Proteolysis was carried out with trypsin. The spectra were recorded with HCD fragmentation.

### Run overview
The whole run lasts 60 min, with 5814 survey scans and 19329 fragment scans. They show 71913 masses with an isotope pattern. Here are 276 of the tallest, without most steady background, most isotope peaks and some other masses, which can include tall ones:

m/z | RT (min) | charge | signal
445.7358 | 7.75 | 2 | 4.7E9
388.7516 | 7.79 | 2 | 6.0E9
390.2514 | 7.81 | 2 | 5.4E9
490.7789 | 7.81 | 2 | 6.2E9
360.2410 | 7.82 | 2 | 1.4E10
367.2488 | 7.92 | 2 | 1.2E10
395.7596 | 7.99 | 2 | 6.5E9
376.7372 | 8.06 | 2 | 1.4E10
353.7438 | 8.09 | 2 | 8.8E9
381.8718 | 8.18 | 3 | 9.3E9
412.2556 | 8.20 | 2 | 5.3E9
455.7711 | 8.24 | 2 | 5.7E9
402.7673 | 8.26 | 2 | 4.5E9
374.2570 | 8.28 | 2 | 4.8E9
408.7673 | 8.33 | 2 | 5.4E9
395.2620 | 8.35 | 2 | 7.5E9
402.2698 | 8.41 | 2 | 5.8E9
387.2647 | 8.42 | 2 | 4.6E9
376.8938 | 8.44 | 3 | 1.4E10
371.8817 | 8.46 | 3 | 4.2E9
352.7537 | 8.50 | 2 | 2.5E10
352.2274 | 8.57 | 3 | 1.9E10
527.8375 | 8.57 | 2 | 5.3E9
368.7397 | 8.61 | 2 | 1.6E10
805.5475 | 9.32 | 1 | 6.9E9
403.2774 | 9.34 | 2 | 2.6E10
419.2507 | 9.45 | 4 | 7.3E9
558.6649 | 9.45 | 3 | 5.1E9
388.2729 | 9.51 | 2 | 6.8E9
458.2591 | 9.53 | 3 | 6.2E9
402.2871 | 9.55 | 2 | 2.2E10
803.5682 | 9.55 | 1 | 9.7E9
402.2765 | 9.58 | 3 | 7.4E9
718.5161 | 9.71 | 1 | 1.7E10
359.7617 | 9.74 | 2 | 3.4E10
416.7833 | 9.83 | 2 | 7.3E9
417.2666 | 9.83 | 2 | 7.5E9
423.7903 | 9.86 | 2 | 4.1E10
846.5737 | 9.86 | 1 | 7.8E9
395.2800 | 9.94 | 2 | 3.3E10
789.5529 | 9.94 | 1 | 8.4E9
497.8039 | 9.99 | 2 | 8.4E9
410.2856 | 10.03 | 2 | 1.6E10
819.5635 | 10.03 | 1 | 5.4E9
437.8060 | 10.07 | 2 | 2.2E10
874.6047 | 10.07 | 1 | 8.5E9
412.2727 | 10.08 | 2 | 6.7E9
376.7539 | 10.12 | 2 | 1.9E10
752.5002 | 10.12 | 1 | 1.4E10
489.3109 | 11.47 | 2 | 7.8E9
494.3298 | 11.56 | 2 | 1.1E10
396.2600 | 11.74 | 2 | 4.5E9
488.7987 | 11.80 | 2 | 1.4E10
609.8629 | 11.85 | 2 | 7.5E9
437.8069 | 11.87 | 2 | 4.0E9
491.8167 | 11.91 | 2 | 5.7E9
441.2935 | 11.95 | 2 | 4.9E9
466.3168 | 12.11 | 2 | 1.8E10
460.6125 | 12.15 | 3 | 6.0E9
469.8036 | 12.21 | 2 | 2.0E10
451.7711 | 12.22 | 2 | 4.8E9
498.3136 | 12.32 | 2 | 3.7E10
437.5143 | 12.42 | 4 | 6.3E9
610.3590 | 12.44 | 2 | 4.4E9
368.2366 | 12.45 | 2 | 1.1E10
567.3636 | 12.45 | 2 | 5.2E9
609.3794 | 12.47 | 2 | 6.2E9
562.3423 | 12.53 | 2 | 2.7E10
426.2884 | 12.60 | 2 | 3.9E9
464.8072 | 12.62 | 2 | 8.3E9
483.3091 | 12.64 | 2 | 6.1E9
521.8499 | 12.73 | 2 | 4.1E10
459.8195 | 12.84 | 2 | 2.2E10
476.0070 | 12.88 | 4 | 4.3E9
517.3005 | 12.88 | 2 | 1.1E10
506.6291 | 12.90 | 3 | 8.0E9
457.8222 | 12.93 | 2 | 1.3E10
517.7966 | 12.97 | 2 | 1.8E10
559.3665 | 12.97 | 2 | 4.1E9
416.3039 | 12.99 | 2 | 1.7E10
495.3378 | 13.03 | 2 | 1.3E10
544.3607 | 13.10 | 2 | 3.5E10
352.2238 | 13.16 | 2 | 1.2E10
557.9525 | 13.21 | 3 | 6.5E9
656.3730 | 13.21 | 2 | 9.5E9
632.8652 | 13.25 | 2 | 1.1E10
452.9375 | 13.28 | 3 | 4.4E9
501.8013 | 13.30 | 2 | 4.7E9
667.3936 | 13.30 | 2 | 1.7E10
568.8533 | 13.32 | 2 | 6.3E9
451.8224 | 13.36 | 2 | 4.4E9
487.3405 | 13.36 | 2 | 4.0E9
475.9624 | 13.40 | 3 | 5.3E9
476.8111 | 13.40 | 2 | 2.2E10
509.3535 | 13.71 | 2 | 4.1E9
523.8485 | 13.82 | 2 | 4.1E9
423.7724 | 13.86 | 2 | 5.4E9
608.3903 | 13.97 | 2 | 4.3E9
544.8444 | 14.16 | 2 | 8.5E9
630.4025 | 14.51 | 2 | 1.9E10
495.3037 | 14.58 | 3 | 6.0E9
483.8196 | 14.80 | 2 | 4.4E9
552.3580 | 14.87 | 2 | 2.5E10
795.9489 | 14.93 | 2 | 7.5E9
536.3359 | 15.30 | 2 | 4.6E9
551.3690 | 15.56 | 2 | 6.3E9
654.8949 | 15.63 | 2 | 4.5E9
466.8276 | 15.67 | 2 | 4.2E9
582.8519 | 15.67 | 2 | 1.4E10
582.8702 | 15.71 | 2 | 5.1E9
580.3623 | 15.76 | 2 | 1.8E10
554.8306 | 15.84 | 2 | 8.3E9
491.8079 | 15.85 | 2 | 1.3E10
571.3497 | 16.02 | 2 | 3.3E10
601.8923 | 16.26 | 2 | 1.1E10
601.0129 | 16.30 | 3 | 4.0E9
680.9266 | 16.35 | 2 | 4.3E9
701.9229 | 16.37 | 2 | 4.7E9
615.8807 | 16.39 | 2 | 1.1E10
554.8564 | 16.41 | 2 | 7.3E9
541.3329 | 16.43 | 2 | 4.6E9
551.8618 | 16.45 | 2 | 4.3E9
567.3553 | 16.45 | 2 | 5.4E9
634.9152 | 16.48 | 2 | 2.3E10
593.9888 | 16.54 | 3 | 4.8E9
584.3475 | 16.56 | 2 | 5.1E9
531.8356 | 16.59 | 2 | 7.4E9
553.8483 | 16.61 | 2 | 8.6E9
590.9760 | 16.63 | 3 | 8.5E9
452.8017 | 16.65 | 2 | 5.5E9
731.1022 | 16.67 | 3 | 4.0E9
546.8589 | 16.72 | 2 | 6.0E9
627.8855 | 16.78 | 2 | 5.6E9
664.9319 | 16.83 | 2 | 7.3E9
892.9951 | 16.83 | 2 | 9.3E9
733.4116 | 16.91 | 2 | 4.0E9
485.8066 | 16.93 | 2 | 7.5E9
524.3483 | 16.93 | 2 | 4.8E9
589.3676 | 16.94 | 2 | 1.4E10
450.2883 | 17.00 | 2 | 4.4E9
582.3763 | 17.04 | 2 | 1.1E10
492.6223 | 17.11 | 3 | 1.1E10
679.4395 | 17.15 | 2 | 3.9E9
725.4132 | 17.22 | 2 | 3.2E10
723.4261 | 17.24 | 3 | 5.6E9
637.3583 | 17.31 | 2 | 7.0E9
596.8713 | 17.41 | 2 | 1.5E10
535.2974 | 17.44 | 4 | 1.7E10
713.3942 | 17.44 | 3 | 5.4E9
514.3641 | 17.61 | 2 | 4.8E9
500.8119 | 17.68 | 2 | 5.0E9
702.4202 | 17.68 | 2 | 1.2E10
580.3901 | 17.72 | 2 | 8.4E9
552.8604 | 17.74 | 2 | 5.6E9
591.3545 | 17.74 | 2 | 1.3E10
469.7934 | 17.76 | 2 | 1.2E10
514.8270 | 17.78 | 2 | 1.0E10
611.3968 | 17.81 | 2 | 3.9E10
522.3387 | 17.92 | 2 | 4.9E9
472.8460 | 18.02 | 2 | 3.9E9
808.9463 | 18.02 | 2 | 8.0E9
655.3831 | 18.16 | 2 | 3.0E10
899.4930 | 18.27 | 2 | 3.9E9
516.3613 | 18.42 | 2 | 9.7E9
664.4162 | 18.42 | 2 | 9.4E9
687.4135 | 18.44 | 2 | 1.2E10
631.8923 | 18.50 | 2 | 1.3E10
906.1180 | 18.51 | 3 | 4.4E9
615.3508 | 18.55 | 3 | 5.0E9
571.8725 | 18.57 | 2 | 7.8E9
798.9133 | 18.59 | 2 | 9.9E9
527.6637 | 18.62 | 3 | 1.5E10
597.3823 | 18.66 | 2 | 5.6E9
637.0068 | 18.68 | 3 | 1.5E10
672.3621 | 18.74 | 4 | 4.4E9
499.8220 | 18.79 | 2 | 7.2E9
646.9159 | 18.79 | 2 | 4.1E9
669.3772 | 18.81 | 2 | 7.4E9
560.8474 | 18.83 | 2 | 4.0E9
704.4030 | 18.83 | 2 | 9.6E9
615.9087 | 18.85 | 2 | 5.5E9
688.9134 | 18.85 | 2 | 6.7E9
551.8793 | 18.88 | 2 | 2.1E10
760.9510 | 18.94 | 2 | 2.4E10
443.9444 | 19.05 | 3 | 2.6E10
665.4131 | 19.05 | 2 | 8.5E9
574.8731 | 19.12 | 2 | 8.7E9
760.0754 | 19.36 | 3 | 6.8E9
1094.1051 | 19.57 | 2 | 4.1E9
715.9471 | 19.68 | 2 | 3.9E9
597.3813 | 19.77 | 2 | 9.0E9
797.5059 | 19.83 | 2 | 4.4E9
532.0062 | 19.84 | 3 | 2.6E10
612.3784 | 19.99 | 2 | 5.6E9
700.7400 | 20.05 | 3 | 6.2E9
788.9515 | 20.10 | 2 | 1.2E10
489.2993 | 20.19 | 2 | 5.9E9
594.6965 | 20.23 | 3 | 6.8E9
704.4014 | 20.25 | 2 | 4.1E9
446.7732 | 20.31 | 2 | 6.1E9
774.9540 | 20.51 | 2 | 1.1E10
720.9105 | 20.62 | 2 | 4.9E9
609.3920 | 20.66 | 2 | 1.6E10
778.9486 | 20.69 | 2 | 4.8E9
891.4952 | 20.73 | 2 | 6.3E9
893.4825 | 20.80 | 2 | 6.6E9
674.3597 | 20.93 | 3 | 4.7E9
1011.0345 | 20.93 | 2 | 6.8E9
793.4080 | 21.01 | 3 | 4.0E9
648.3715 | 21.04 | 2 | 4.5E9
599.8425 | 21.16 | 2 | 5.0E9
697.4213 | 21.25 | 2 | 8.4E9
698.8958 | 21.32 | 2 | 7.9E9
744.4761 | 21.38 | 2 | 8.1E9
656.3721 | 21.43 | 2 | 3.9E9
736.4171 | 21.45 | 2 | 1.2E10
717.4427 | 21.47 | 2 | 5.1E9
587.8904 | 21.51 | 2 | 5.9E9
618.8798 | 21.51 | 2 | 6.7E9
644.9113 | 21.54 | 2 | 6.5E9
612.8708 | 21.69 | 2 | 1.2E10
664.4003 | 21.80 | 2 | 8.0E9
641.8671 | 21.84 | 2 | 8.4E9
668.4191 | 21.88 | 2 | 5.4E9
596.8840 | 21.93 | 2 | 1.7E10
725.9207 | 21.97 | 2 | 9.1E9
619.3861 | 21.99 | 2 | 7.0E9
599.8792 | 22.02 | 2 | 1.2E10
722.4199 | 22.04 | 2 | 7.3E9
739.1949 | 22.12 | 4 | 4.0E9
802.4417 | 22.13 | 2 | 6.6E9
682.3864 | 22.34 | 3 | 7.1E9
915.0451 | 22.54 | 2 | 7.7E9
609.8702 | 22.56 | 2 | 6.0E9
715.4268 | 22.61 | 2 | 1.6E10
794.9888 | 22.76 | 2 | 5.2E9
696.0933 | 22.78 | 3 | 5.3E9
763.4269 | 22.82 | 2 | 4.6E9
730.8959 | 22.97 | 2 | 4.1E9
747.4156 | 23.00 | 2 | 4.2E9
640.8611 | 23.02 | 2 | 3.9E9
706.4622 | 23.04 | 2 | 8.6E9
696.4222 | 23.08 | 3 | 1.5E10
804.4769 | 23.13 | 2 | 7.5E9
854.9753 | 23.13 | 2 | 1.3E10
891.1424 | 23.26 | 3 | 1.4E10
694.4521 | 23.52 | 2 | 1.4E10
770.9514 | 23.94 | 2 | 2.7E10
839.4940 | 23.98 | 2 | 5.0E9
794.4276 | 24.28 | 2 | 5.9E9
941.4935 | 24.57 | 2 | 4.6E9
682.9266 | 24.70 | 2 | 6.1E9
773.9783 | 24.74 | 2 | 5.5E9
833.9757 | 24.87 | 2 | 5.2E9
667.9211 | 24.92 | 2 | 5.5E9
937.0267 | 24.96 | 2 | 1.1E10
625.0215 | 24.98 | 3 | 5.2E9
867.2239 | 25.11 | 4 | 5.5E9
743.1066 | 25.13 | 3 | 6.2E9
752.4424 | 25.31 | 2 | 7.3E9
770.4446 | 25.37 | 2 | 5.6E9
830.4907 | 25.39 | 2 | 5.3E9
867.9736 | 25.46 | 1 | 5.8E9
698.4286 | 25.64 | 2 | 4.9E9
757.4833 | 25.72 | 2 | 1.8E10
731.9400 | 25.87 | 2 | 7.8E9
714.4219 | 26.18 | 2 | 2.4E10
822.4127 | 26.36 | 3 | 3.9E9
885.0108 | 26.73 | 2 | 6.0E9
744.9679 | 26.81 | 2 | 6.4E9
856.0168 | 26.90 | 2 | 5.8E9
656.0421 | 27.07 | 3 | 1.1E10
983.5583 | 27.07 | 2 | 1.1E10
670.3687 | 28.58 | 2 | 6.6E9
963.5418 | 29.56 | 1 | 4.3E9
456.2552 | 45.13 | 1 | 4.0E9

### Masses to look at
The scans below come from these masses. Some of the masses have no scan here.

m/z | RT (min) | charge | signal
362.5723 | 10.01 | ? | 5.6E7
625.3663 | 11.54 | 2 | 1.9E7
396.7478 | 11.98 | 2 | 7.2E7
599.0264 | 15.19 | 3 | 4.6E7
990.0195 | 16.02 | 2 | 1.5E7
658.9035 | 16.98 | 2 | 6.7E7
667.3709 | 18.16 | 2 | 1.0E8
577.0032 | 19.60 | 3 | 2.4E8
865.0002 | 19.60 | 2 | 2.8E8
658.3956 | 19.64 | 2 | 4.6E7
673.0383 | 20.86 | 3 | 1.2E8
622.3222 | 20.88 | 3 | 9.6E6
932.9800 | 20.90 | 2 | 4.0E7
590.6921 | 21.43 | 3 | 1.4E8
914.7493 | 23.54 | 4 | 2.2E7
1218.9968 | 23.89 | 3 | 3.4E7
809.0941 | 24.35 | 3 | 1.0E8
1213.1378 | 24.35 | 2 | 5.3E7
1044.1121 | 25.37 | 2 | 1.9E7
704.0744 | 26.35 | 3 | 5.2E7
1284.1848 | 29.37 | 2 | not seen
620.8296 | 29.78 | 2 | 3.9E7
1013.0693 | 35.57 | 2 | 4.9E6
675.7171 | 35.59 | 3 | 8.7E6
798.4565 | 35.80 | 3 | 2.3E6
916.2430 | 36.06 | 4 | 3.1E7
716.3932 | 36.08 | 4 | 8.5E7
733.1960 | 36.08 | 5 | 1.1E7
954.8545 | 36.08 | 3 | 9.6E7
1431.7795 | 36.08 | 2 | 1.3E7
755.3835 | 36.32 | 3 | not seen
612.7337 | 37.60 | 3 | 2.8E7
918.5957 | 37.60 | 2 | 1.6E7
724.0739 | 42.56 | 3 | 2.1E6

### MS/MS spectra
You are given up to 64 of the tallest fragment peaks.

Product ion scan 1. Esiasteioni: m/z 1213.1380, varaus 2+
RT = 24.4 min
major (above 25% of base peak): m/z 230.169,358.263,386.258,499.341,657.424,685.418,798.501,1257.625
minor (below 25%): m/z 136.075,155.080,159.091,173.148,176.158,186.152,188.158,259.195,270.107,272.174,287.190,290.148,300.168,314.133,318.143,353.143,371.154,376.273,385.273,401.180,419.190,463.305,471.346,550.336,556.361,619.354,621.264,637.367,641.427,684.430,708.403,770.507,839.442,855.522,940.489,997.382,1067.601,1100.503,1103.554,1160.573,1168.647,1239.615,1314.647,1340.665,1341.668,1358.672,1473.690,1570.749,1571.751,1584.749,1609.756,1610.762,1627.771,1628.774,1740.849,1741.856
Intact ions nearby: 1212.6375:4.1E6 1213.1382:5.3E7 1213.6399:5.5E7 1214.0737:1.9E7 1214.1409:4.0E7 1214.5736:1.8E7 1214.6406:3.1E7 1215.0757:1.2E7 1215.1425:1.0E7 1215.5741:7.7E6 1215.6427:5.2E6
Possible identities: {"(+229.16)-GVLWIGPDTPGYTMASSSK(+229.16)": 0.99}
Annotation: 136.08 [imm Y]; 155.08 [internal GP]; 159.09 [imm W]; 230.17 [cleaved tag]; 259.20 [a(1)]; 270.11 [internal GPD]; 272.17 [internal LW-28]; 287.19 [b(1)]; 300.17 [internal LW]; 314.13 [internal PDT]; 318.14 [internal PGY]; 358.26 [a(2)]; 371.15 [internal GPDT]; 376.27 [y(1)]; 386.26 [b(2)]; 419.19 [internal TPGY]; 463.31 [y(2)]; 471.35 [a(3)]; 499.34 [b(3)]; 550.34 [y(3)]; 619.35 [y(4)-18]; 621.26 [internal PGYTMA]; 637.37 [y(4)]; 657.42 [a(4)]; 685.42 [b(4)]; 708.40 [y(5)]; 770.51 [a(5)]; 798.50 [b(5)]; 839.44 [y(6)]; 855.52 [b(6)]; 940.49 [y(7)]; 1067.60 [b(8)]; 1103.55 [y(8)]; 1160.57 [y(9)]; 1168.65 [b(9)]; 1239.62 [y(10)-18]; 1257.63 [y(10)]; 1340.67 [y(11)-18]; 1341.67 [y(11)-18 M+1]; 1358.67 [y(11)]; 1473.69 [y(12)]; 1570.75 [y(13)]; 1571.75 [y(13) M+1]; 1609.76 [y(14)-18]; 1610.76 [y(14)-18 M+1]; 1627.77 [y(14)]; 1628.77 [y(14) M+1]; 1740.85 [y(15)]; 1741.86 [y(15) M+1]

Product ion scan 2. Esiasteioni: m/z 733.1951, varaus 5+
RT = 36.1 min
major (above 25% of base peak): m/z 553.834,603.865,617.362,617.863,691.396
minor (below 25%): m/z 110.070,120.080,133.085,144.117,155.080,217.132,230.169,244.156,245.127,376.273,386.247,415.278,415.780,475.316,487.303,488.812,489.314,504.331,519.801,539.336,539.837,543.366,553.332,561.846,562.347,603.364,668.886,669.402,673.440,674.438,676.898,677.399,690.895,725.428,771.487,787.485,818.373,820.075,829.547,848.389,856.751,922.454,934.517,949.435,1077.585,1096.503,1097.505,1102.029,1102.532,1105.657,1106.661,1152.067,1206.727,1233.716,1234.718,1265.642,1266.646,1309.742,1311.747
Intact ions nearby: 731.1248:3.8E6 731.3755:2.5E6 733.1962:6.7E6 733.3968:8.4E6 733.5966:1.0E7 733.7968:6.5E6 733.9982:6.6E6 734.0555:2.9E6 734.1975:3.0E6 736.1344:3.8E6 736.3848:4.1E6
Possible identities: {"(+229.16)-SQSSNDTFPTAMHIAAALEVHQVLLPGLQK(+229.16)": 0.60}
Annotation: 110.07 [imm H]; 120.08 [imm F]; 230.17 [cleaved tag]; 244.16 [y(2)-17^2]; 376.27 [y(1)]; 386.25 [y(5)^2]; 487.30 [y(2)-17]; 504.33 [y(2)]; 674.44 [y(4)]; 771.49 [y(5)]; 848.39 [b(6)]; 949.44 [b(7)]; 1096.50 [b(8)]; 1097.51 [b(8) M+1]

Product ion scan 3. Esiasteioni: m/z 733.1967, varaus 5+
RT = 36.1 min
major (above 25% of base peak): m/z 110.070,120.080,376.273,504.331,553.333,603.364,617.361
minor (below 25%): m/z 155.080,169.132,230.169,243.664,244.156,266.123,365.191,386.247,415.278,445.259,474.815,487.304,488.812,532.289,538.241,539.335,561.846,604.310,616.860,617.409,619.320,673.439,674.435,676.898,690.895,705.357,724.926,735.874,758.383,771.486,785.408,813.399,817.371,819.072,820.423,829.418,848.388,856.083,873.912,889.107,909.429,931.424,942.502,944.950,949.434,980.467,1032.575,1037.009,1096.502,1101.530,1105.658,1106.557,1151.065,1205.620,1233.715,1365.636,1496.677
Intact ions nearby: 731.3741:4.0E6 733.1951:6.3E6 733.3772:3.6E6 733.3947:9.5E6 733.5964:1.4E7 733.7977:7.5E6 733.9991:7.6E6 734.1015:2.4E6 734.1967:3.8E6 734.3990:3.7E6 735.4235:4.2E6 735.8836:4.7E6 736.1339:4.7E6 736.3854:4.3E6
Possible identities: {"(+229.16)-SQSSNDTFPTAMHIAAALEVHQVLLPGLQK(+229.16)": 0.99}
Annotation: 110.07 [imm H]; 120.08 [imm F]; 155.08 [internal PG]; 230.17 [cleaved tag]; 244.16 [y(2)-17^2]; 266.12 [internal HQ]; 365.19 [internal VHQ]; 376.27 [y(1)]; 386.25 [y(5)^2]; 445.26 [b(2)]; 487.30 [y(2)-17]; 504.33 [y(2)]; 532.29 [b(3)]; 538.24 [internal PTAMH]; 617.41 [y(3)]; 619.32 [b(4)]; 674.44 [y(4)]; 771.49 [y(5)]; 813.40 [b(21)^3]; 817.37 [b(13)^2]; 848.39 [b(6)]; 856.08 [b(22)^3]; 873.91 [b(14)^2]; 889.11 [b(23)^3]; 909.43 [b(15)^2]; 931.42 [b(7)-18]; 944.95 [b(16)^2]; 949.43 [b(7)]; 980.47 [b(17)^2]; 1037.01 [b(18)^2]; 1096.50 [b(8)]; 1101.53 [b(19)^2]; 1151.07 [b(20)^2]; 1365.64 [b(11)]; 1496.68 [b(12)]

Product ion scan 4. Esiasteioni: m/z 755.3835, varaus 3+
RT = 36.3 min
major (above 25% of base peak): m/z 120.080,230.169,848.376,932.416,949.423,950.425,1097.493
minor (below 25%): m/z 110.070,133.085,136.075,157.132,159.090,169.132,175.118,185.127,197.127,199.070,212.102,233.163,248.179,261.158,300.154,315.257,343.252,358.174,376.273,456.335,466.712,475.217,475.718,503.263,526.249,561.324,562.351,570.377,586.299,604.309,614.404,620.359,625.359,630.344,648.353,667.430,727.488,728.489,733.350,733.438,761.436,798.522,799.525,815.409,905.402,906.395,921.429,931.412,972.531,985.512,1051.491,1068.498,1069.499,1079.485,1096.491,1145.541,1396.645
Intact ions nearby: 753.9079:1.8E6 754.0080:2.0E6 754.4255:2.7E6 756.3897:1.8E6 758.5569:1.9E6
Possible identities: {"(+229.16)-LMSSLPNFC(+57.02)GIFNHLER": 0.99}
Annotation: 110.07 [imm H]; 120.08 [imm F]; 175.12 [y(1)]; 230.17 [cleaved tag]; 315.26 [a(1)]; 343.25 [b(1)]; 561.32 [b(3)]; 620.36 [a(4)]; 630.34 [b(4)-18]; 648.35 [b(4)]; 733.44 [a(5)]; 761.44 [b(5)]; 815.41 [y(6)]; 972.53 [b(7)]; 985.51 [y(8)]; 1145.54 [y(9)]

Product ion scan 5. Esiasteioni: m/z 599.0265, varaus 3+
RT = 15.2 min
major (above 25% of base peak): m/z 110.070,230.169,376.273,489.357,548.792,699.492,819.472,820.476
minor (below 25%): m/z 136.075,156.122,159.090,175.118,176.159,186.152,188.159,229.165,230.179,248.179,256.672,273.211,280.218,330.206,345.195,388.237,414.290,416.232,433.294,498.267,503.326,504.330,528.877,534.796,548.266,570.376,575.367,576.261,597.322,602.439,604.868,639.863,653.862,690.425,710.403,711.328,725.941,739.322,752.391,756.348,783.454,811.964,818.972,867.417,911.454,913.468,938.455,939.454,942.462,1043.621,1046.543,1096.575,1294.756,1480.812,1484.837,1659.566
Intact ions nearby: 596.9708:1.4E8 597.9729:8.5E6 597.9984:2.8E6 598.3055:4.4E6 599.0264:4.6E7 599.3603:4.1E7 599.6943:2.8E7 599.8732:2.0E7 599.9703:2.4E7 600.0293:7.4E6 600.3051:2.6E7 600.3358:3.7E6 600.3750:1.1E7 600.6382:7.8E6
Possible identities: {"(+229.16)-DAC(+57.02)YK(+229.16)PIIK(+229.16)": 0.99}
Annotation: 136.08 [imm Y]; 230.17 [cleaved tag]; 345.20 [b(1)]; 376.27 [y(1)]; 388.24 [a(2)]; 416.23 [b(2)]; 489.36 [y(2)]; 528.88 [y(5)^2]; 548.27 [a(3)]; 548.79 [b(5)^2]; 576.26 [b(3)]; 597.32 [b(6)^2]; 602.44 [y(3)]; 653.86 [b(7)^2]; 690.43 [y(7)^2]; 699.49 [y(4)]; 710.40 [b(8)^2]; 711.33 [a(4)]; 725.94 [y(8)^2]; 739.32 [b(4)]; 752.39 [internal AC(+57.02)YK(+229.16)]; 1096.58 [b(5)]

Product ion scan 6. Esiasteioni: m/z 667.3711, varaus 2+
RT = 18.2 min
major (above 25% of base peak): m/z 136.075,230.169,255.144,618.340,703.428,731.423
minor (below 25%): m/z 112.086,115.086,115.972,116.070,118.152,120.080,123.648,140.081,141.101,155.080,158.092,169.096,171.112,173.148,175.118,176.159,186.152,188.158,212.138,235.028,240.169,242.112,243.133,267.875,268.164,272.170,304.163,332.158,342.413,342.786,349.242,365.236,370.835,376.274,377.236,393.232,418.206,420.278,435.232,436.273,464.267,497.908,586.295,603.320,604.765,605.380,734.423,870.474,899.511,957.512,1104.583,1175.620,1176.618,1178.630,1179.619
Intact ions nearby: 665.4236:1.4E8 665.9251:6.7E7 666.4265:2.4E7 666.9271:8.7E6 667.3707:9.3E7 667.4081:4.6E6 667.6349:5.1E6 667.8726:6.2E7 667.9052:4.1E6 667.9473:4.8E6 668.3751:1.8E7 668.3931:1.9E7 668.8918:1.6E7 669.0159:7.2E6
Possible identities: {"(+229.16)-FSPGIPAYPR": 0.99}
Annotation: 112.09 [imm R-17]; 120.08 [imm F]; 136.08 [imm Y]; 141.10 [internal PA-28]; 155.08 [internal PG]; 158.09 [y(1)-17]; 169.10 [internal PA]; 171.11 [internal GI]; 175.12 [y(1)]; 230.17 [cleaved tag]; 242.11 [internal SPG]; 255.14 [y(2)-17]; 268.16 [internal PGI]; 272.17 [y(2)]; 332.16 [internal PAY]; 349.24 [a(1)]; 377.24 [b(1)]; 418.21 [y(3)-17]; 435.23 [y(3)]; 436.27 [a(2)]; 464.27 [b(2)]; 586.30 [y(5)-17]; 603.32 [y(5)]; 618.34 [b(4)]; 703.43 [a(5)]; 731.42 [b(5)]; 870.47 [y(8)]; 899.51 [b(7)]; 957.51 [y(9)]

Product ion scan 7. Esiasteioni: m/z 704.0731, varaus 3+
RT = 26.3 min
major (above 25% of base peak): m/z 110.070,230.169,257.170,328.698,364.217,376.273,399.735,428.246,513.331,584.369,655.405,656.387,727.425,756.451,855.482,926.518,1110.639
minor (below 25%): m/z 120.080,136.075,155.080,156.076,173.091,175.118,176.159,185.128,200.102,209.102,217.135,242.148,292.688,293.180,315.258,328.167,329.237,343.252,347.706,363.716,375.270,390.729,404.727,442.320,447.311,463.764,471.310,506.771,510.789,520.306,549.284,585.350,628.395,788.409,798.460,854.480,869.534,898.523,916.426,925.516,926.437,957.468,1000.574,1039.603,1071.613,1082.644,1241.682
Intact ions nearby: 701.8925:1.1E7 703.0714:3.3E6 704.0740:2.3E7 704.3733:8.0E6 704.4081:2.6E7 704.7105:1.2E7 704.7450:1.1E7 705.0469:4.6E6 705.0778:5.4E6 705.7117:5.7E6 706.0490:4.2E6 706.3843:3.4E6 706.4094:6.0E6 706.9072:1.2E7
Possible identities: {"(+229.16)-LQNAAAGALAMLTAAHK(+229.16)": 0.99}
Annotation: 110.07 [imm H]; 155.08 [internal TA-18]; 173.09 [internal TA]; 185.13 [internal AL]; 200.10 [internal AAG]; 209.10 [internal AH]; 230.17 [cleaved tag]; 242.15 [internal GAL]; 257.17 [y(2)^2]; 292.69 [y(3)^2]; 315.26 [a(1)]; 343.25 [b(1)]; 376.27 [y(1)]; 471.31 [b(2)]; 513.33 [y(2)]; 584.37 [y(3)]; 585.35 [b(3)]; 628.40 [a(4)]; 655.41 [y(4)]; 656.39 [b(4)]; 727.43 [b(5)]; 756.45 [y(5)]; 798.46 [b(6)]; 855.48 [b(7)]; 869.53 [y(6)]; 898.52 [a(8)]; 926.52 [b(8)]; 1000.57 [y(7)]; 1039.60 [b(9)]; 1071.61 [y(8)]; 1082.64 [a(10)]; 1110.64 [b(10)]; 1241.68 [b(11)]

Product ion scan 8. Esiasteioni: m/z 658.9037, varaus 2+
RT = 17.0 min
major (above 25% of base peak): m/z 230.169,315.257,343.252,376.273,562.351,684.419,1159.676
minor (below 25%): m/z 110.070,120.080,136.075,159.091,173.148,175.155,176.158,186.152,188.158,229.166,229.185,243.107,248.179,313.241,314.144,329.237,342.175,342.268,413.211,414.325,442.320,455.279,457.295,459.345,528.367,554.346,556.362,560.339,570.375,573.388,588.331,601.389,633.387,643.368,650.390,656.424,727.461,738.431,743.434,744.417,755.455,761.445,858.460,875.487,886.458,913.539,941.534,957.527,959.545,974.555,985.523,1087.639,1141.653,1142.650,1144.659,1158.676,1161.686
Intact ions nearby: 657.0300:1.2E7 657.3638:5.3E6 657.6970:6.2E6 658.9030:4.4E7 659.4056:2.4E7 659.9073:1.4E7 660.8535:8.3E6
Possible identities: {"(+229.16)-LVNQAWK(+229.16)": 0.99}
Annotation: 159.09 [imm W]; 230.17 [cleaved tag]; 243.11 [internal NQ]; 314.14 [internal NQA]; 315.26 [a(1)]; 342.18 [internal VNQ]; 343.25 [b(1)]; 376.27 [y(1)]; 413.21 [internal VNQA]; 414.33 [a(2)]; 442.32 [b(2)]; 528.37 [a(3)]; 556.36 [b(3)]; 562.35 [y(2)]; 633.39 [y(3)]; 650.39 [parent-17^2]; 656.42 [a(4)]; 684.42 [b(4)]; 727.46 [a(5)]; 738.43 [b(5)-17]; 743.43 [y(4)-18]; 744.42 [y(4)-17]; 755.46 [b(5)]; 761.45 [y(4)]; 858.46 [y(5)-17]; 875.49 [y(5)]; 913.54 [a(6)]; 941.53 [b(6)]; 957.53 [y(6)-17]; 974.56 [y(6)]

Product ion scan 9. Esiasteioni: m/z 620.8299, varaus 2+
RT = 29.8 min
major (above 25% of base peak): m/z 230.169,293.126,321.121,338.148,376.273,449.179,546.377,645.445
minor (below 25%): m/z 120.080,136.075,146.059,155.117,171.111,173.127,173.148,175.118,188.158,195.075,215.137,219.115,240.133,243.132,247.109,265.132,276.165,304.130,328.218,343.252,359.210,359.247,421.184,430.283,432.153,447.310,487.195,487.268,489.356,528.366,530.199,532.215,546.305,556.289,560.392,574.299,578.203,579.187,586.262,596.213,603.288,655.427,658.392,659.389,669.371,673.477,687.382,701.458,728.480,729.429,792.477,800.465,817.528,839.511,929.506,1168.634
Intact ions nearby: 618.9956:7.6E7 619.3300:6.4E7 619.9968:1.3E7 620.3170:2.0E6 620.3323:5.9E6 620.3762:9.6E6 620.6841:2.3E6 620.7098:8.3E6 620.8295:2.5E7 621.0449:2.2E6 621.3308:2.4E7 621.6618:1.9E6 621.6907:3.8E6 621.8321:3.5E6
Possible identities: unassigned

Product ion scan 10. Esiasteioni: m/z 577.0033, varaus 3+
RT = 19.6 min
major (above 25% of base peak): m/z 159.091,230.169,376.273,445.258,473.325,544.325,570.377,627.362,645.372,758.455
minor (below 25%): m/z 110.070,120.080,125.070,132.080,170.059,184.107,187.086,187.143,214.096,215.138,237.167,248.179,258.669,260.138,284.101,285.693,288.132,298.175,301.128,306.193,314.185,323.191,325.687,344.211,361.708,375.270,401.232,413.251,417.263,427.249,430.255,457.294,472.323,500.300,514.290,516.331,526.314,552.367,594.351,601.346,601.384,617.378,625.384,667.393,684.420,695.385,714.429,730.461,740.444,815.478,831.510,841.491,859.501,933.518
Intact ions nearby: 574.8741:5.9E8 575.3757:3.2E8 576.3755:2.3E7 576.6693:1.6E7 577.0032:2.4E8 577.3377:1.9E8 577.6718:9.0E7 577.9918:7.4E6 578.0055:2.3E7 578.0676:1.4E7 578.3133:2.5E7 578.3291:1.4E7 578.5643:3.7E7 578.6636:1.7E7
Possible identities: {"(+229.16)-NTVTLTWNPPK(+229.16)": 0.99}
Annotation: 159.09 [imm W]; 187.14 [internal TL-28]; 215.14 [internal TL]; 230.17 [cleaved tag]; 237.17 [y(2)^2]; 260.14 [internal TW-28]; 285.69 [y(3)^2]; 288.13 [internal TW]; 301.13 [internal WN]; 344.21 [b(1)]; 376.27 [y(1)]; 417.26 [a(2)]; 427.25 [b(2)-18]; 445.26 [b(2)]; 473.33 [y(2)]; 516.33 [a(3)]; 526.31 [b(3)-18]; 544.33 [b(3)]; 552.37 [y(3)-18]; 570.38 [y(3)]; 617.38 [a(4)]; 627.36 [b(4)-18]; 645.37 [b(4)]; 667.39 [y(4)-17]; 684.42 [y(4)]; 730.46 [a(5)]; 740.44 [b(5)-18]; 758.46 [b(5)]; 831.51 [a(6)]; 841.49 [b(6)-18]; 859.50 [b(6)]

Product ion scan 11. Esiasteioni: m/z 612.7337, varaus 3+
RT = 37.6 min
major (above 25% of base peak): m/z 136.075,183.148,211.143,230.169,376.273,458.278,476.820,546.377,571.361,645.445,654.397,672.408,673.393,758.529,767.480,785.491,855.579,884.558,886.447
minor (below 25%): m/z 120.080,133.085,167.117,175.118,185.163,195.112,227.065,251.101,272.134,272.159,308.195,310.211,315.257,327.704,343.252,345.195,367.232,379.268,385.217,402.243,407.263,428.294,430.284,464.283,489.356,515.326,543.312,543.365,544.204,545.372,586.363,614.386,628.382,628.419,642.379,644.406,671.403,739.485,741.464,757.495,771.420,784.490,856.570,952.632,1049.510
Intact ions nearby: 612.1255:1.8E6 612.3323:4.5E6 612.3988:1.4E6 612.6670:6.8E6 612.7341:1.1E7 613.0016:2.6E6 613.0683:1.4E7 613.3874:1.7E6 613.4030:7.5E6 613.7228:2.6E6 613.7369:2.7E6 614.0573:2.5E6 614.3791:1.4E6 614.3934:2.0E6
Possible identities: {"(+229.16)-DLLTLVPPLVGLK(+229.16)": 0.99}
Annotation: 167.12 [internal PP-28]; 183.15 [internal PL-28]; 195.11 [internal PP]; 211.14 [internal PL]; 230.17 [cleaved tag]; 308.20 [internal PPL]; 310.21 [internal LVP]; 345.20 [b(1)]; 367.23 [internal PLVG]; 376.27 [y(1)]; 407.26 [internal LVPP]; 428.29 [y(6)^2]; 430.28 [a(2)]; 458.28 [b(2)]; 464.28 [internal PPLVG]; 476.82 [y(7)^2]; 489.36 [y(2)]; 543.37 [a(3)]; 546.38 [y(3)]; 571.36 [b(3)]; 628.42 [y(4)-17]; 645.45 [y(4)]; 654.40 [b(4)-18]; 672.41 [b(4)]; 757.50 [a(5)]; 758.53 [y(5)]; 767.48 [b(5)-18]; 785.49 [b(5)]; 855.58 [y(6)]; 856.57 [a(6)]; 884.56 [b(6)]; 952.63 [y(7)]

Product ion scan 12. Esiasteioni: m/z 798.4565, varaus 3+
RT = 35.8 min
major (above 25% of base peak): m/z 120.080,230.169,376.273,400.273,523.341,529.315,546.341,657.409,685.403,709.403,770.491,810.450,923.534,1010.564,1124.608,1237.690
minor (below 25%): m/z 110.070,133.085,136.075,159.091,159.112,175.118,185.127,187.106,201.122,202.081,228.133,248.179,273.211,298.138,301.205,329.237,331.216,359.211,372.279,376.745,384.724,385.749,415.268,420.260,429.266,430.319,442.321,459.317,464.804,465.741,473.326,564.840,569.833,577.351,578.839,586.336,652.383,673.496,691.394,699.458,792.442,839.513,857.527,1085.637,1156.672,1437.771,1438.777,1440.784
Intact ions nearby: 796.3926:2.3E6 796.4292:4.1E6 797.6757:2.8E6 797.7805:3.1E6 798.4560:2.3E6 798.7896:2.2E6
Possible identities: {"AVEK(+229.16)LSVEALNSLTGEFK(+229.16)": 0.99}
Annotation: 120.08 [imm F]; 159.11 [internal SV-28]; 185.13 [internal AL]; 187.11 [internal SV]; 201.12 [internal LS]; 202.08 [internal NS]; 228.13 [internal LN]; 230.17 [cleaved tag]; 376.27 [y(1)]; 376.75 [b(5)-18^2]; 385.75 [b(5)^2]; 420.26 [b(6)-18^2]; 429.27 [b(6)^2]; 523.34 [y(2)]; 569.83 [b(9)-18^2]; 578.84 [b(9)^2]; 652.38 [y(3)]; 657.41 [b(4)]; 691.39 [y(4)-18]; 699.46 [internal VEK(+229.16)L]; 709.40 [y(4)]; 770.49 [b(5)]; 810.45 [y(5)]; 839.51 [b(6)-18]; 857.53 [b(6)]; 923.53 [y(6)]; 1010.56 [y(7)]; 1085.64 [b(8)]; 1124.61 [y(8)]; 1156.67 [b(9)]; 1237.69 [y(9)]; 1437.77 [y(11)]; 1438.78 [y(11) M+1]

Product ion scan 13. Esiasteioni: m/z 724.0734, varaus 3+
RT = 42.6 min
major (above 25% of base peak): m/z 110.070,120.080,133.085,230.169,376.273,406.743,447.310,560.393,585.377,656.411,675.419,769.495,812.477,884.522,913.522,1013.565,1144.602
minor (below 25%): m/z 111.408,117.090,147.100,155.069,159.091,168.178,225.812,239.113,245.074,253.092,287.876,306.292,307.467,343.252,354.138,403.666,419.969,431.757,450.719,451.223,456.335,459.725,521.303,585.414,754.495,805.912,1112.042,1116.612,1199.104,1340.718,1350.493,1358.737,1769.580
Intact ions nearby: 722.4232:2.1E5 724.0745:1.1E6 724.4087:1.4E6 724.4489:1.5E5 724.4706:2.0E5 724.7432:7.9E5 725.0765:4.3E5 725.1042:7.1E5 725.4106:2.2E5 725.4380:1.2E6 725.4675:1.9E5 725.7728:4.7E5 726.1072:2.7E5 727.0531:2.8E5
Possible identities: {"(+229.16)-LLEALDEMLTHDIAK(+229.16)": 0.99}
Annotation: 110.07 [imm H]; 230.17 [cleaved tag]; 239.11 [internal TH]; 245.07 [internal DE]; 253.09 [internal HD]; 343.25 [b(1)]; 354.14 [internal THD]; 376.27 [y(1)]; 406.74 [y(5)^2]; 447.31 [y(2)]; 456.34 [b(2)]; 560.39 [y(3)]; 585.38 [b(3)]; 656.41 [b(4)]; 675.42 [y(4)]; 769.50 [b(5)]; 805.91 [b(12)^2]; 812.48 [y(5)]; 884.52 [b(6)]; 913.52 [y(6)]; 1013.57 [b(7)]; 1116.61 [a(8)]; 1144.60 [b(8)]; 1340.72 [b(10)-18]; 1358.74 [b(10)]

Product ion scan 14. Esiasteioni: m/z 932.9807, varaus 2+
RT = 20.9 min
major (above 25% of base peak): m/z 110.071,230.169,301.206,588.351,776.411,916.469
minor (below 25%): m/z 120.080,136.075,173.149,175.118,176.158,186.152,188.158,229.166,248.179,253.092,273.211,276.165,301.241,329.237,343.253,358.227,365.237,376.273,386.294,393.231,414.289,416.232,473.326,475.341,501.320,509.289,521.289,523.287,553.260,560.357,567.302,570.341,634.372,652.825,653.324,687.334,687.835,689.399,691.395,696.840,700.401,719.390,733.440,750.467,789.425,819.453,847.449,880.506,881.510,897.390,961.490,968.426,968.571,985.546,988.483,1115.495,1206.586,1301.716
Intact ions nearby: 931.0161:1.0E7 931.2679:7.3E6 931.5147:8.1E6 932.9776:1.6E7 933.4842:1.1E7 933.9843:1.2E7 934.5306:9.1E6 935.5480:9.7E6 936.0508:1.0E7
Possible identities: {"(+229.16)-YC(+57.02)TQDAFFQVK(+229.16)": 0.99}
Annotation: 120.08 [imm F]; 136.08 [imm Y]; 230.17 [cleaved tag]; 365.24 [a(1)]; 376.27 [y(1)]; 393.23 [b(1)]; 475.34 [y(2)]; 553.26 [b(2)]; 733.44 [y(4)-17]; 750.47 [y(4)]; 880.51 [y(5)-17]; 881.51 [y(5)-17 M+1]; 897.39 [b(5)]; 968.43 [b(6)]; 968.57 [y(6)]; 1115.50 [b(7)]

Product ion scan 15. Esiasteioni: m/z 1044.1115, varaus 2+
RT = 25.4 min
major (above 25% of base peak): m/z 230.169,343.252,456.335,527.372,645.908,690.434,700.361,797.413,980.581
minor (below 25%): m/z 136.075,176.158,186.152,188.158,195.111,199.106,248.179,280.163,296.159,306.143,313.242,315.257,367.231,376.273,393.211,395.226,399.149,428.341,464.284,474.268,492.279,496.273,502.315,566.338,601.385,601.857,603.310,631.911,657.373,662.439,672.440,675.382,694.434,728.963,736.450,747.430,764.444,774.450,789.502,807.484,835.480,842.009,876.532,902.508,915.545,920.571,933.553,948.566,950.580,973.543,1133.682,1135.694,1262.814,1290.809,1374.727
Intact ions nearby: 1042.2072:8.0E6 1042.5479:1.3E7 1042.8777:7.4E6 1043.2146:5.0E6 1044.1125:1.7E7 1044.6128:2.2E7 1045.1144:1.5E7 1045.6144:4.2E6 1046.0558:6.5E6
Possible identities: {"(+229.16)-IIAYVSGK(+229.16)PPPTVTW": 0.99}
Annotation: 136.08 [imm Y]; 195.11 [internal PP]; 199.11 [internal PT]; 230.17 [cleaved tag]; 296.16 [internal PPT]; 306.14 [y(2)]; 315.26 [a(1)]; 343.25 [b(1)]; 393.21 [internal PPPT]; 395.23 [internal PPTV]; 428.34 [a(2)]; 456.34 [b(2)]; 492.28 [internal PPPTV]; 496.27 [internal PPTVT]; 502.32 [internal SGK(+229.16)]; 527.37 [b(3)]; 601.39 [internal VSGK(+229.16)]; 603.31 [y(5)]; 645.91 [b(8)^2]; 662.44 [a(4)]; 690.43 [b(4)]; 694.43 [b(9)^2]; 700.36 [y(6)]; 789.50 [b(5)]; 797.41 [y(7)]; 842.01 [b(12)^2]; 876.53 [b(6)]; 915.55 [b(7)-18]; 933.55 [b(7)]; 1262.81 [a(8)]; 1290.81 [b(8)]

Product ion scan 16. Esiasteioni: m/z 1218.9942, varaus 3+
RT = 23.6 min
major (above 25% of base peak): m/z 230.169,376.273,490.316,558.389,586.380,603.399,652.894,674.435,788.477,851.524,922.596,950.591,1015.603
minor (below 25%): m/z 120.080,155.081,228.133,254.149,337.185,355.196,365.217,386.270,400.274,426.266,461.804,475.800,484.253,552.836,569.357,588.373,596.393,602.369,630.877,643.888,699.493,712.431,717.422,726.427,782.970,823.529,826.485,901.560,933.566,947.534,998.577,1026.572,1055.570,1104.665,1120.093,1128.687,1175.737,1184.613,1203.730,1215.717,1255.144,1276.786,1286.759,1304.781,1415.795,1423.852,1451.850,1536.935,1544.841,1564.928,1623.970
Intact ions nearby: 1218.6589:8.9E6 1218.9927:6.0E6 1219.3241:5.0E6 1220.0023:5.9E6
Possible identities: {"(+229.16)-RTVPPAVPGVTFLSGGQSEEEASINLNAINK(+229.16) isolated at M+1": 0.99}
Annotation: 120.08 [imm F]; 155.08 [internal PG]; 228.13 [internal IN]; 230.17 [cleaved tag]; 254.15 [internal VPG]; 355.20 [internal PGVT]; 365.22 [internal VPPA]; 376.27 [y(1)]; 386.27 [b(1)]; 426.27 [b(6)^2]; 475.80 [b(7)^2]; 490.32 [y(2)]; 552.84 [b(9)^2]; 558.39 [a(3)]; 569.36 [b(3)-17]; 586.38 [b(3)]; 602.37 [b(10)^2]; 603.40 [y(3)]; 652.89 [b(11)^2]; 674.44 [y(4)]; 717.42 [b(12)-18^2]; 726.43 [b(12)^2]; 782.97 [b(13)^2]; 788.48 [y(5)]; 823.53 [a(6)]; 826.49 [b(14)^2]; 851.52 [b(6)]; 901.56 [y(6)]; 922.60 [a(7)]; 933.57 [b(7)-17]; 947.53 [b(17)^2]; 950.59 [b(7)]; 998.58 [y(7)-17]; 1015.60 [y(7)]; 1055.57 [b(19)^2]; 1104.67 [b(9)]; 1120.09 [b(20)^2]; 1128.69 [y(8)]; 1175.74 [a(10)]; 1184.61 [b(21)^2]; 1203.73 [b(10)]; 1215.72 [y(9)]; 1255.14 [b(23)-17^2]; 1276.79 [a(11)]; 1286.76 [y(10)]; 1304.78 [b(11)]; 1415.80 [y(11)]; 1423.85 [a(12)]; 1451.85 [b(12)]; 1536.94 [a(13)]; 1544.84 [y(12)]; 1564.93 [b(13)]

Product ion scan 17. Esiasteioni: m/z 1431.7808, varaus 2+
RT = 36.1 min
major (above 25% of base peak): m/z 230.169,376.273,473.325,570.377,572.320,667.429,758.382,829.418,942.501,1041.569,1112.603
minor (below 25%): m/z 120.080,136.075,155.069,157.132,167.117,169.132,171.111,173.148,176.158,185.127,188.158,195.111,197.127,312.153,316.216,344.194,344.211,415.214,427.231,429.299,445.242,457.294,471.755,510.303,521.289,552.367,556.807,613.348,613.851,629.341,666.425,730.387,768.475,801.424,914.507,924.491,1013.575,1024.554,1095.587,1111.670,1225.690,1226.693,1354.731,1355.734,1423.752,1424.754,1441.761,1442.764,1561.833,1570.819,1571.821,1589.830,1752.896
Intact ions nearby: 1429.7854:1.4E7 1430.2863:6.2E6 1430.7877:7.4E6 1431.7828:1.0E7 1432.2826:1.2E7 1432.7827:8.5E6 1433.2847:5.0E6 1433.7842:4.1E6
Possible identities: {"(+229.16)-NIDGEALVAIESFYPVFTPPPK(+229.16)": 0.99}
Annotation: 120.08 [imm F]; 136.08 [imm Y]; 157.13 [internal AL-28]; 167.12 [internal PP-28]; 169.13 [internal PV-28]; 171.11 [internal VA]; 185.13 [internal AL]; 195.11 [internal PP]; 197.13 [internal PV]; 230.17 [cleaved tag]; 316.22 [a(1)]; 344.19 [internal PVF]; 344.21 [b(1)]; 376.27 [y(1)]; 429.30 [a(2)]; 445.24 [internal PVFT]; 457.29 [b(2)]; 473.33 [y(2)]; 552.37 [y(3)-18]; 570.38 [y(3)]; 572.32 [b(3)]; 629.34 [b(4)]; 667.43 [y(4)]; 730.39 [a(5)]; 758.38 [b(5)]; 768.48 [y(5)]; 801.42 [a(6)]; 829.42 [b(6)]; 914.51 [a(7)]; 924.49 [b(7)-18]; 942.50 [b(7)]; 1013.58 [a(8)]; 1041.57 [b(8)]; 1095.59 [b(9)-17]; 1111.67 [y(8)]; 1112.60 [b(9)]; 1225.69 [b(10)]; 1226.69 [b(10) M+1]; 1354.73 [b(11)]; 1355.73 [b(11) M+1]; 1423.75 [b(12)-18]; 1424.75 [b(12)-18 M+1]; 1441.76 [b(12)]; 1442.76 [b(12) M+1]; 1570.82 [b(13)-18]; 1571.82 [b(13)-18 M+1]

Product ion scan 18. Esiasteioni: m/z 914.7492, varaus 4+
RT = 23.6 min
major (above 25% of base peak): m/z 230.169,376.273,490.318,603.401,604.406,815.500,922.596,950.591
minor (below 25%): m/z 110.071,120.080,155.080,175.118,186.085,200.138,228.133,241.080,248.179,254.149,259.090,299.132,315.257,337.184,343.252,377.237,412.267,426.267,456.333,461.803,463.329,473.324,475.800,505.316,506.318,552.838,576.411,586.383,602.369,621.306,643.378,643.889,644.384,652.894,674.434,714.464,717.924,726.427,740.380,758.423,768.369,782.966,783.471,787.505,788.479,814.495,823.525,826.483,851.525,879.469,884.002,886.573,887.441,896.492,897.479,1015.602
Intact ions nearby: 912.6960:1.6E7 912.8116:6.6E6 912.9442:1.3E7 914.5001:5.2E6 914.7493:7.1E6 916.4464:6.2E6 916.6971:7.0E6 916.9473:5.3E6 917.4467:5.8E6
Possible identities: {"(+229.16)-RTVPPAVPGVTFLSGGQSEEEASINLNAINK(+229.16) isolated at M+2": 0.99}
Annotation: 120.08 [imm F]; 155.08 [internal PG]; 186.09 [internal GQ]; 200.14 [internal IN-28]; 228.13 [internal IN]; 230.17 [cleaved tag]; 241.08 [internal EE-18]; 254.15 [internal VPG]; 259.09 [internal EE]; 376.27 [y(1)]; 426.27 [b(6)^2]; 475.80 [b(7)^2]; 490.32 [y(2)]; 552.84 [b(9)^2]; 586.38 [b(3)]; 602.37 [b(10)^2]; 603.40 [y(3)]; 604.41 [y(3) M+1]; 644.38 [b(11)-17^2]; 652.89 [b(11)^2]; 674.43 [y(4)]; 726.43 [b(12)^2]; 782.97 [b(13)^2]; 783.47 [b(13)^2 M+1]; 788.48 [y(5)]; 823.53 [a(6)]; 826.48 [b(14)^2]; 851.53 [b(6)]; 922.60 [a(7)]; 950.59 [b(7)]; 1015.60 [y(7)]

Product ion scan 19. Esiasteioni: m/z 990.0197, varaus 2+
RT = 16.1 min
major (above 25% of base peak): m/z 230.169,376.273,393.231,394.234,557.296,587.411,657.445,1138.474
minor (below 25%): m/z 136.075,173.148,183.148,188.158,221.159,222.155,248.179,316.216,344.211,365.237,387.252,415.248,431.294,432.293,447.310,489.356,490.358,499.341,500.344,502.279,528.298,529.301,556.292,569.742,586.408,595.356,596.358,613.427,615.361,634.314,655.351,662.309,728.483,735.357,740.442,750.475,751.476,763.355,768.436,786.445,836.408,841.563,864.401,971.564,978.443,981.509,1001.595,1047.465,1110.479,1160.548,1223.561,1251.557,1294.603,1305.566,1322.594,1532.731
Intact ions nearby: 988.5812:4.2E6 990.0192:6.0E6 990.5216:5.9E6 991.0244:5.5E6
Possible identities: {"(+229.16)-NASC(+57.02)TTNC(+57.02)LAPLAK(+229.16)": 0.99}
Annotation: 230.17 [cleaved tag]; 316.22 [a(1)]; 344.21 [b(1)]; 376.27 [y(1)]; 387.25 [a(2)]; 415.25 [b(2)]; 447.31 [y(2)]; 502.28 [b(3)]; 634.31 [a(4)]; 657.45 [y(4)]; 662.31 [b(4)]; 728.48 [y(5)]; 735.36 [a(5)]; 763.36 [b(5)]; 836.41 [a(6)]; 841.56 [y(6)]; 864.40 [b(6)]; 978.44 [b(7)]; 981.51 [parent-17^2]; 1001.60 [y(7)]; 1110.48 [a(8)]; 1138.47 [b(8)]; 1223.56 [a(9)]; 1251.56 [b(9)]; 1294.60 [a(10)]; 1305.57 [b(10)-17]; 1322.59 [b(10)]; 1532.73 [b(12)]

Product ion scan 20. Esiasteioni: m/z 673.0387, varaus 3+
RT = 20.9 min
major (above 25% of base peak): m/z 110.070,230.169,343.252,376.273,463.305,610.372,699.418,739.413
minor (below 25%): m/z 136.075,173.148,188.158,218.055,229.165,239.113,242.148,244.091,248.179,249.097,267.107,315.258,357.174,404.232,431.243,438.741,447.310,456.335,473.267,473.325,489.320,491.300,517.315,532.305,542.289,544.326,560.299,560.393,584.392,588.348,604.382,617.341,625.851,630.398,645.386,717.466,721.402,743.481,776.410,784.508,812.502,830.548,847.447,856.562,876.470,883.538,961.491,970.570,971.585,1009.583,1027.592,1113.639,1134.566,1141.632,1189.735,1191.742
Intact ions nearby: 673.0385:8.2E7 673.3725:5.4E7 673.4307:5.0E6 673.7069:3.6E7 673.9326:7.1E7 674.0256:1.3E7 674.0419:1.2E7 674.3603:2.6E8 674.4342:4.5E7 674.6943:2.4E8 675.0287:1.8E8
Possible identities: {"(+229.16)-ILQDIASGNHEFSK(+229.16)": 0.99}
Annotation: 110.07 [imm H]; 230.17 [cleaved tag]; 239.11 [internal HE-28]; 242.15 [internal LQ]; 244.09 [internal QD]; 249.10 [internal HE-18]; 267.11 [internal HE]; 315.26 [a(1)]; 343.25 [b(1)]; 357.17 [internal LQD]; 376.27 [y(1)]; 438.74 [y(5)^2]; 456.34 [b(2)]; 463.31 [y(2)]; 584.39 [b(3)]; 610.37 [y(3)]; 699.42 [b(4)]; 721.40 [y(4)-18]; 739.41 [y(4)]; 784.51 [a(5)]; 812.50 [b(5)]; 876.47 [y(5)]; 883.54 [b(6)]; 970.57 [b(7)]; 1009.58 [b(8)-18]; 1027.59 [b(8)]; 1113.64 [a(9)]; 1134.57 [y(8)]; 1141.63 [b(9)]

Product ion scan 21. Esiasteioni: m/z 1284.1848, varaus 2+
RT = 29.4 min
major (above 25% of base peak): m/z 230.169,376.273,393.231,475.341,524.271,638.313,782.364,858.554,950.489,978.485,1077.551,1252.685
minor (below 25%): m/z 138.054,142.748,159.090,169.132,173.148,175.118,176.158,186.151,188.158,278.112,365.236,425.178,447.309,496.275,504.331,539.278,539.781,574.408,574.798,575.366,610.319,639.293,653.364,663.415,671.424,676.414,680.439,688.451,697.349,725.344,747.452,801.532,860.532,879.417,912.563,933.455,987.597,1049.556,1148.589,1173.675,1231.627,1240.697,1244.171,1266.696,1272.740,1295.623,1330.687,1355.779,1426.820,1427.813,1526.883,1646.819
Possible identities: {"(+229.16)-YMNSGPVVAM(+15.99)VWEGLNVVK(+229.16)": 0.99}
Annotation: 159.09 [imm W]; 230.17 [cleaved tag]; 365.24 [a(1)]; 376.27 [y(1)]; 393.23 [b(1)]; 475.34 [y(2)]; 496.28 [a(2)]; 524.27 [b(2)]; 574.41 [y(3)]; 610.32 [a(3)]; 638.31 [b(3)]; 671.42 [y(4)-17]; 688.45 [y(4)]; 697.35 [a(4)]; 725.34 [b(4)]; 782.36 [b(5)]; 801.53 [y(5)]; 858.55 [y(6)]; 879.42 [b(6)]; 950.49 [a(7)]; 978.49 [b(7)]; 987.60 [y(7)]; 1049.56 [a(8)]; 1077.55 [b(8)]; 1148.59 [b(9)]; 1173.68 [y(8)]; 1231.63 [b(10)-64]; 1272.74 [y(9)]; 1295.62 [b(10)]; 1330.69 [b(11)-64]; 1355.78 [y(10)-64]; 1426.82 [y(11)-64]; 1427.81 [y(11)-64 M+1]

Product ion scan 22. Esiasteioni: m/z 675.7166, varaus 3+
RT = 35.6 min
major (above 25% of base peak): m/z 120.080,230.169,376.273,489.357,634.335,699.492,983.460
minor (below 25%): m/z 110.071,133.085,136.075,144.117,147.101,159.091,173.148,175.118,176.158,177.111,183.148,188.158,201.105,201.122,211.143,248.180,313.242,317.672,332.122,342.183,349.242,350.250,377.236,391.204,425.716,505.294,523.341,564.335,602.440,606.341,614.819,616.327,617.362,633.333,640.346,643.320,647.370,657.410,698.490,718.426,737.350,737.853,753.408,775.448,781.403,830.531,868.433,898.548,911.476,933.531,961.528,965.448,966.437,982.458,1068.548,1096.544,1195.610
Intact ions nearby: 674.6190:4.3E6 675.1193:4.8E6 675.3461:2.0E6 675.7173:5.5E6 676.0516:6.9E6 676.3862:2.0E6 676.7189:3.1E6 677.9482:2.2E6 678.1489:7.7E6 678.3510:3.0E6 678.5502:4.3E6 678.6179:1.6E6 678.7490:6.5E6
Possible identities: {"(+229.16)-FQEFSDIVMPLIK(+229.16)": 0.99}
Annotation: 120.08 [imm F]; 183.15 [internal PL-28]; 211.14 [internal PL]; 230.17 [cleaved tag]; 342.18 [internal MPL]; 349.24 [a(1)]; 350.25 [y(4)^2]; 376.27 [y(1)]; 377.24 [b(1)]; 489.36 [y(2)]; 505.29 [b(2)]; 602.44 [y(3)]; 606.34 [a(3)]; 616.33 [b(3)-18]; 634.34 [b(3)]; 699.49 [y(4)]; 753.41 [a(4)]; 781.40 [b(4)]; 830.53 [y(5)]; 868.43 [b(5)]; 965.45 [b(6)-18]; 966.44 [b(6)-17]; 983.46 [b(6)]; 1068.55 [a(7)]; 1096.54 [b(7)]; 1195.61 [b(8)]

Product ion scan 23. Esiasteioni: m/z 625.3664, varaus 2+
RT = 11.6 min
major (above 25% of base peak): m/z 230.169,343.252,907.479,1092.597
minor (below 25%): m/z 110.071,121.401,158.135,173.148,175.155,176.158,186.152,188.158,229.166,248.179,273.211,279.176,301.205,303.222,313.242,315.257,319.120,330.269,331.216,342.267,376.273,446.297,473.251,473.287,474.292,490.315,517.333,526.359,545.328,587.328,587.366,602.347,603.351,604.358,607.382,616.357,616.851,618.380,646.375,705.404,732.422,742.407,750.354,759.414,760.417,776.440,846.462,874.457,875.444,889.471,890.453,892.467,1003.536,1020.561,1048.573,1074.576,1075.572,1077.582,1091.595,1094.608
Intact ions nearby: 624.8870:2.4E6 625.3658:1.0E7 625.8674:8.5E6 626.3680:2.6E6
Possible identities: {"(+229.16)-IMATNNK(+229.16)": 0.99}
Annotation: 230.17 [cleaved tag]; 315.26 [a(1)]; 343.25 [b(1)]; 376.27 [y(1)]; 446.30 [a(2)]; 473.29 [y(2)-17]; 474.29 [b(2)]; 490.32 [y(2)]; 517.33 [a(3)]; 545.33 [b(3)]; 587.33 [y(3)-17]; 604.36 [y(3)]; 616.36 [parent-18^2]; 616.85 [parent-17^2]; 618.38 [a(4)]; 646.38 [b(4)]; 705.40 [y(4)]; 732.42 [a(5)]; 742.41 [b(5)-18]; 759.41 [y(5)-17]; 760.42 [b(5)]; 776.44 [y(5)]; 846.46 [a(6)]; 874.46 [b(6)]; 889.47 [y(6)-18]; 890.45 [y(6)-17]; 907.48 [y(6)]

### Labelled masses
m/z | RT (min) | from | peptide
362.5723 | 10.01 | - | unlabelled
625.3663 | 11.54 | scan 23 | (+229.16)-IMATNNK(+229.16)
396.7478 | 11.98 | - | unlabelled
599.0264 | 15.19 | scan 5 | (+229.16)-DAC(+57.02)YK(+229.16)PIIK(+229.16)
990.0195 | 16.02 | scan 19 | (+229.16)-NASC(+57.02)TTNC(+57.02)LAPLAK(+229.16)
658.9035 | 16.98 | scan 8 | (+229.16)-LVNQAWK(+229.16)
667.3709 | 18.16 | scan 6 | (+229.16)-FSPGIPAYPR
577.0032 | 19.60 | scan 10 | (+229.16)-NTVTLTWNPPK(+229.16)
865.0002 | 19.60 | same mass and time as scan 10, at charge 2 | (+229.16)-NTVTLTWNPPK(+229.16)
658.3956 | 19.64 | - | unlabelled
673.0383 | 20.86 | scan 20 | (+229.16)-ILQDIASGNHEFSK(+229.16)
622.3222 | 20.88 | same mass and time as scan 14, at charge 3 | (+229.16)-YC(+57.02)TQDAFFQVK(+229.16)
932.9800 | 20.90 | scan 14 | (+229.16)-YC(+57.02)TQDAFFQVK(+229.16)
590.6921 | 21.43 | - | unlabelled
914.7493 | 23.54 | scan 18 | (+229.16)-RTVPPAVPGVTFLSGGQSEEEASINLNAINK(+229.16) isolated at M+2
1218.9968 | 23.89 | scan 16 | (+229.16)-RTVPPAVPGVTFLSGGQSEEEASINLNAINK(+229.16) isolated at M+1
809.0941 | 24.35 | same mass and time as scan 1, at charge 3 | (+229.16)-GVLWIGPDTPGYTMASSSK(+229.16)
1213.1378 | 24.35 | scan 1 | (+229.16)-GVLWIGPDTPGYTMASSSK(+229.16)
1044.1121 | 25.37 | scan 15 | (+229.16)-IIAYVSGK(+229.16)PPPTVTW
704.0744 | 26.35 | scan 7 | (+229.16)-LQNAAAGALAMLTAAHK(+229.16)
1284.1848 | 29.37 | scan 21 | (+229.16)-YMNSGPVVAM(+15.99)VWEGLNVVK(+229.16)
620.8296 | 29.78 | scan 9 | unlabelled
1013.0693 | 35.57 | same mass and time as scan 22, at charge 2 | (+229.16)-FQEFSDIVMPLIK(+229.16)
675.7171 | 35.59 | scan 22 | (+229.16)-FQEFSDIVMPLIK(+229.16)
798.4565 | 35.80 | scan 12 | AVEK(+229.16)LSVEALNSLTGEFK(+229.16)
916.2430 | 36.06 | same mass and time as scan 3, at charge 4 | (+229.16)-SQSSNDTFPTAMHIAAALEVHQVLLPGLQK(+229.16)
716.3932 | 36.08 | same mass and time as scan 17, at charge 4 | (+229.16)-NIDGEALVAIESFYPVFTPPPK(+229.16)
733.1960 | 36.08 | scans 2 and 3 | (+229.16)-SQSSNDTFPTAMHIAAALEVHQVLLPGLQK(+229.16)
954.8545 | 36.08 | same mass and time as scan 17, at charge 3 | (+229.16)-NIDGEALVAIESFYPVFTPPPK(+229.16)
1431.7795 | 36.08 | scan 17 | (+229.16)-NIDGEALVAIESFYPVFTPPPK(+229.16)
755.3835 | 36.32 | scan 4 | (+229.16)-LMSSLPNFC(+57.02)GIFNHLER
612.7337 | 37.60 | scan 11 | (+229.16)-DLLTLVPPLVGLK(+229.16)
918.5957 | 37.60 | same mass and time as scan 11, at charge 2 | (+229.16)-DLLTLVPPLVGLK(+229.16)
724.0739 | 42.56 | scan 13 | (+229.16)-LLEALDEMLTHDIAK(+229.16)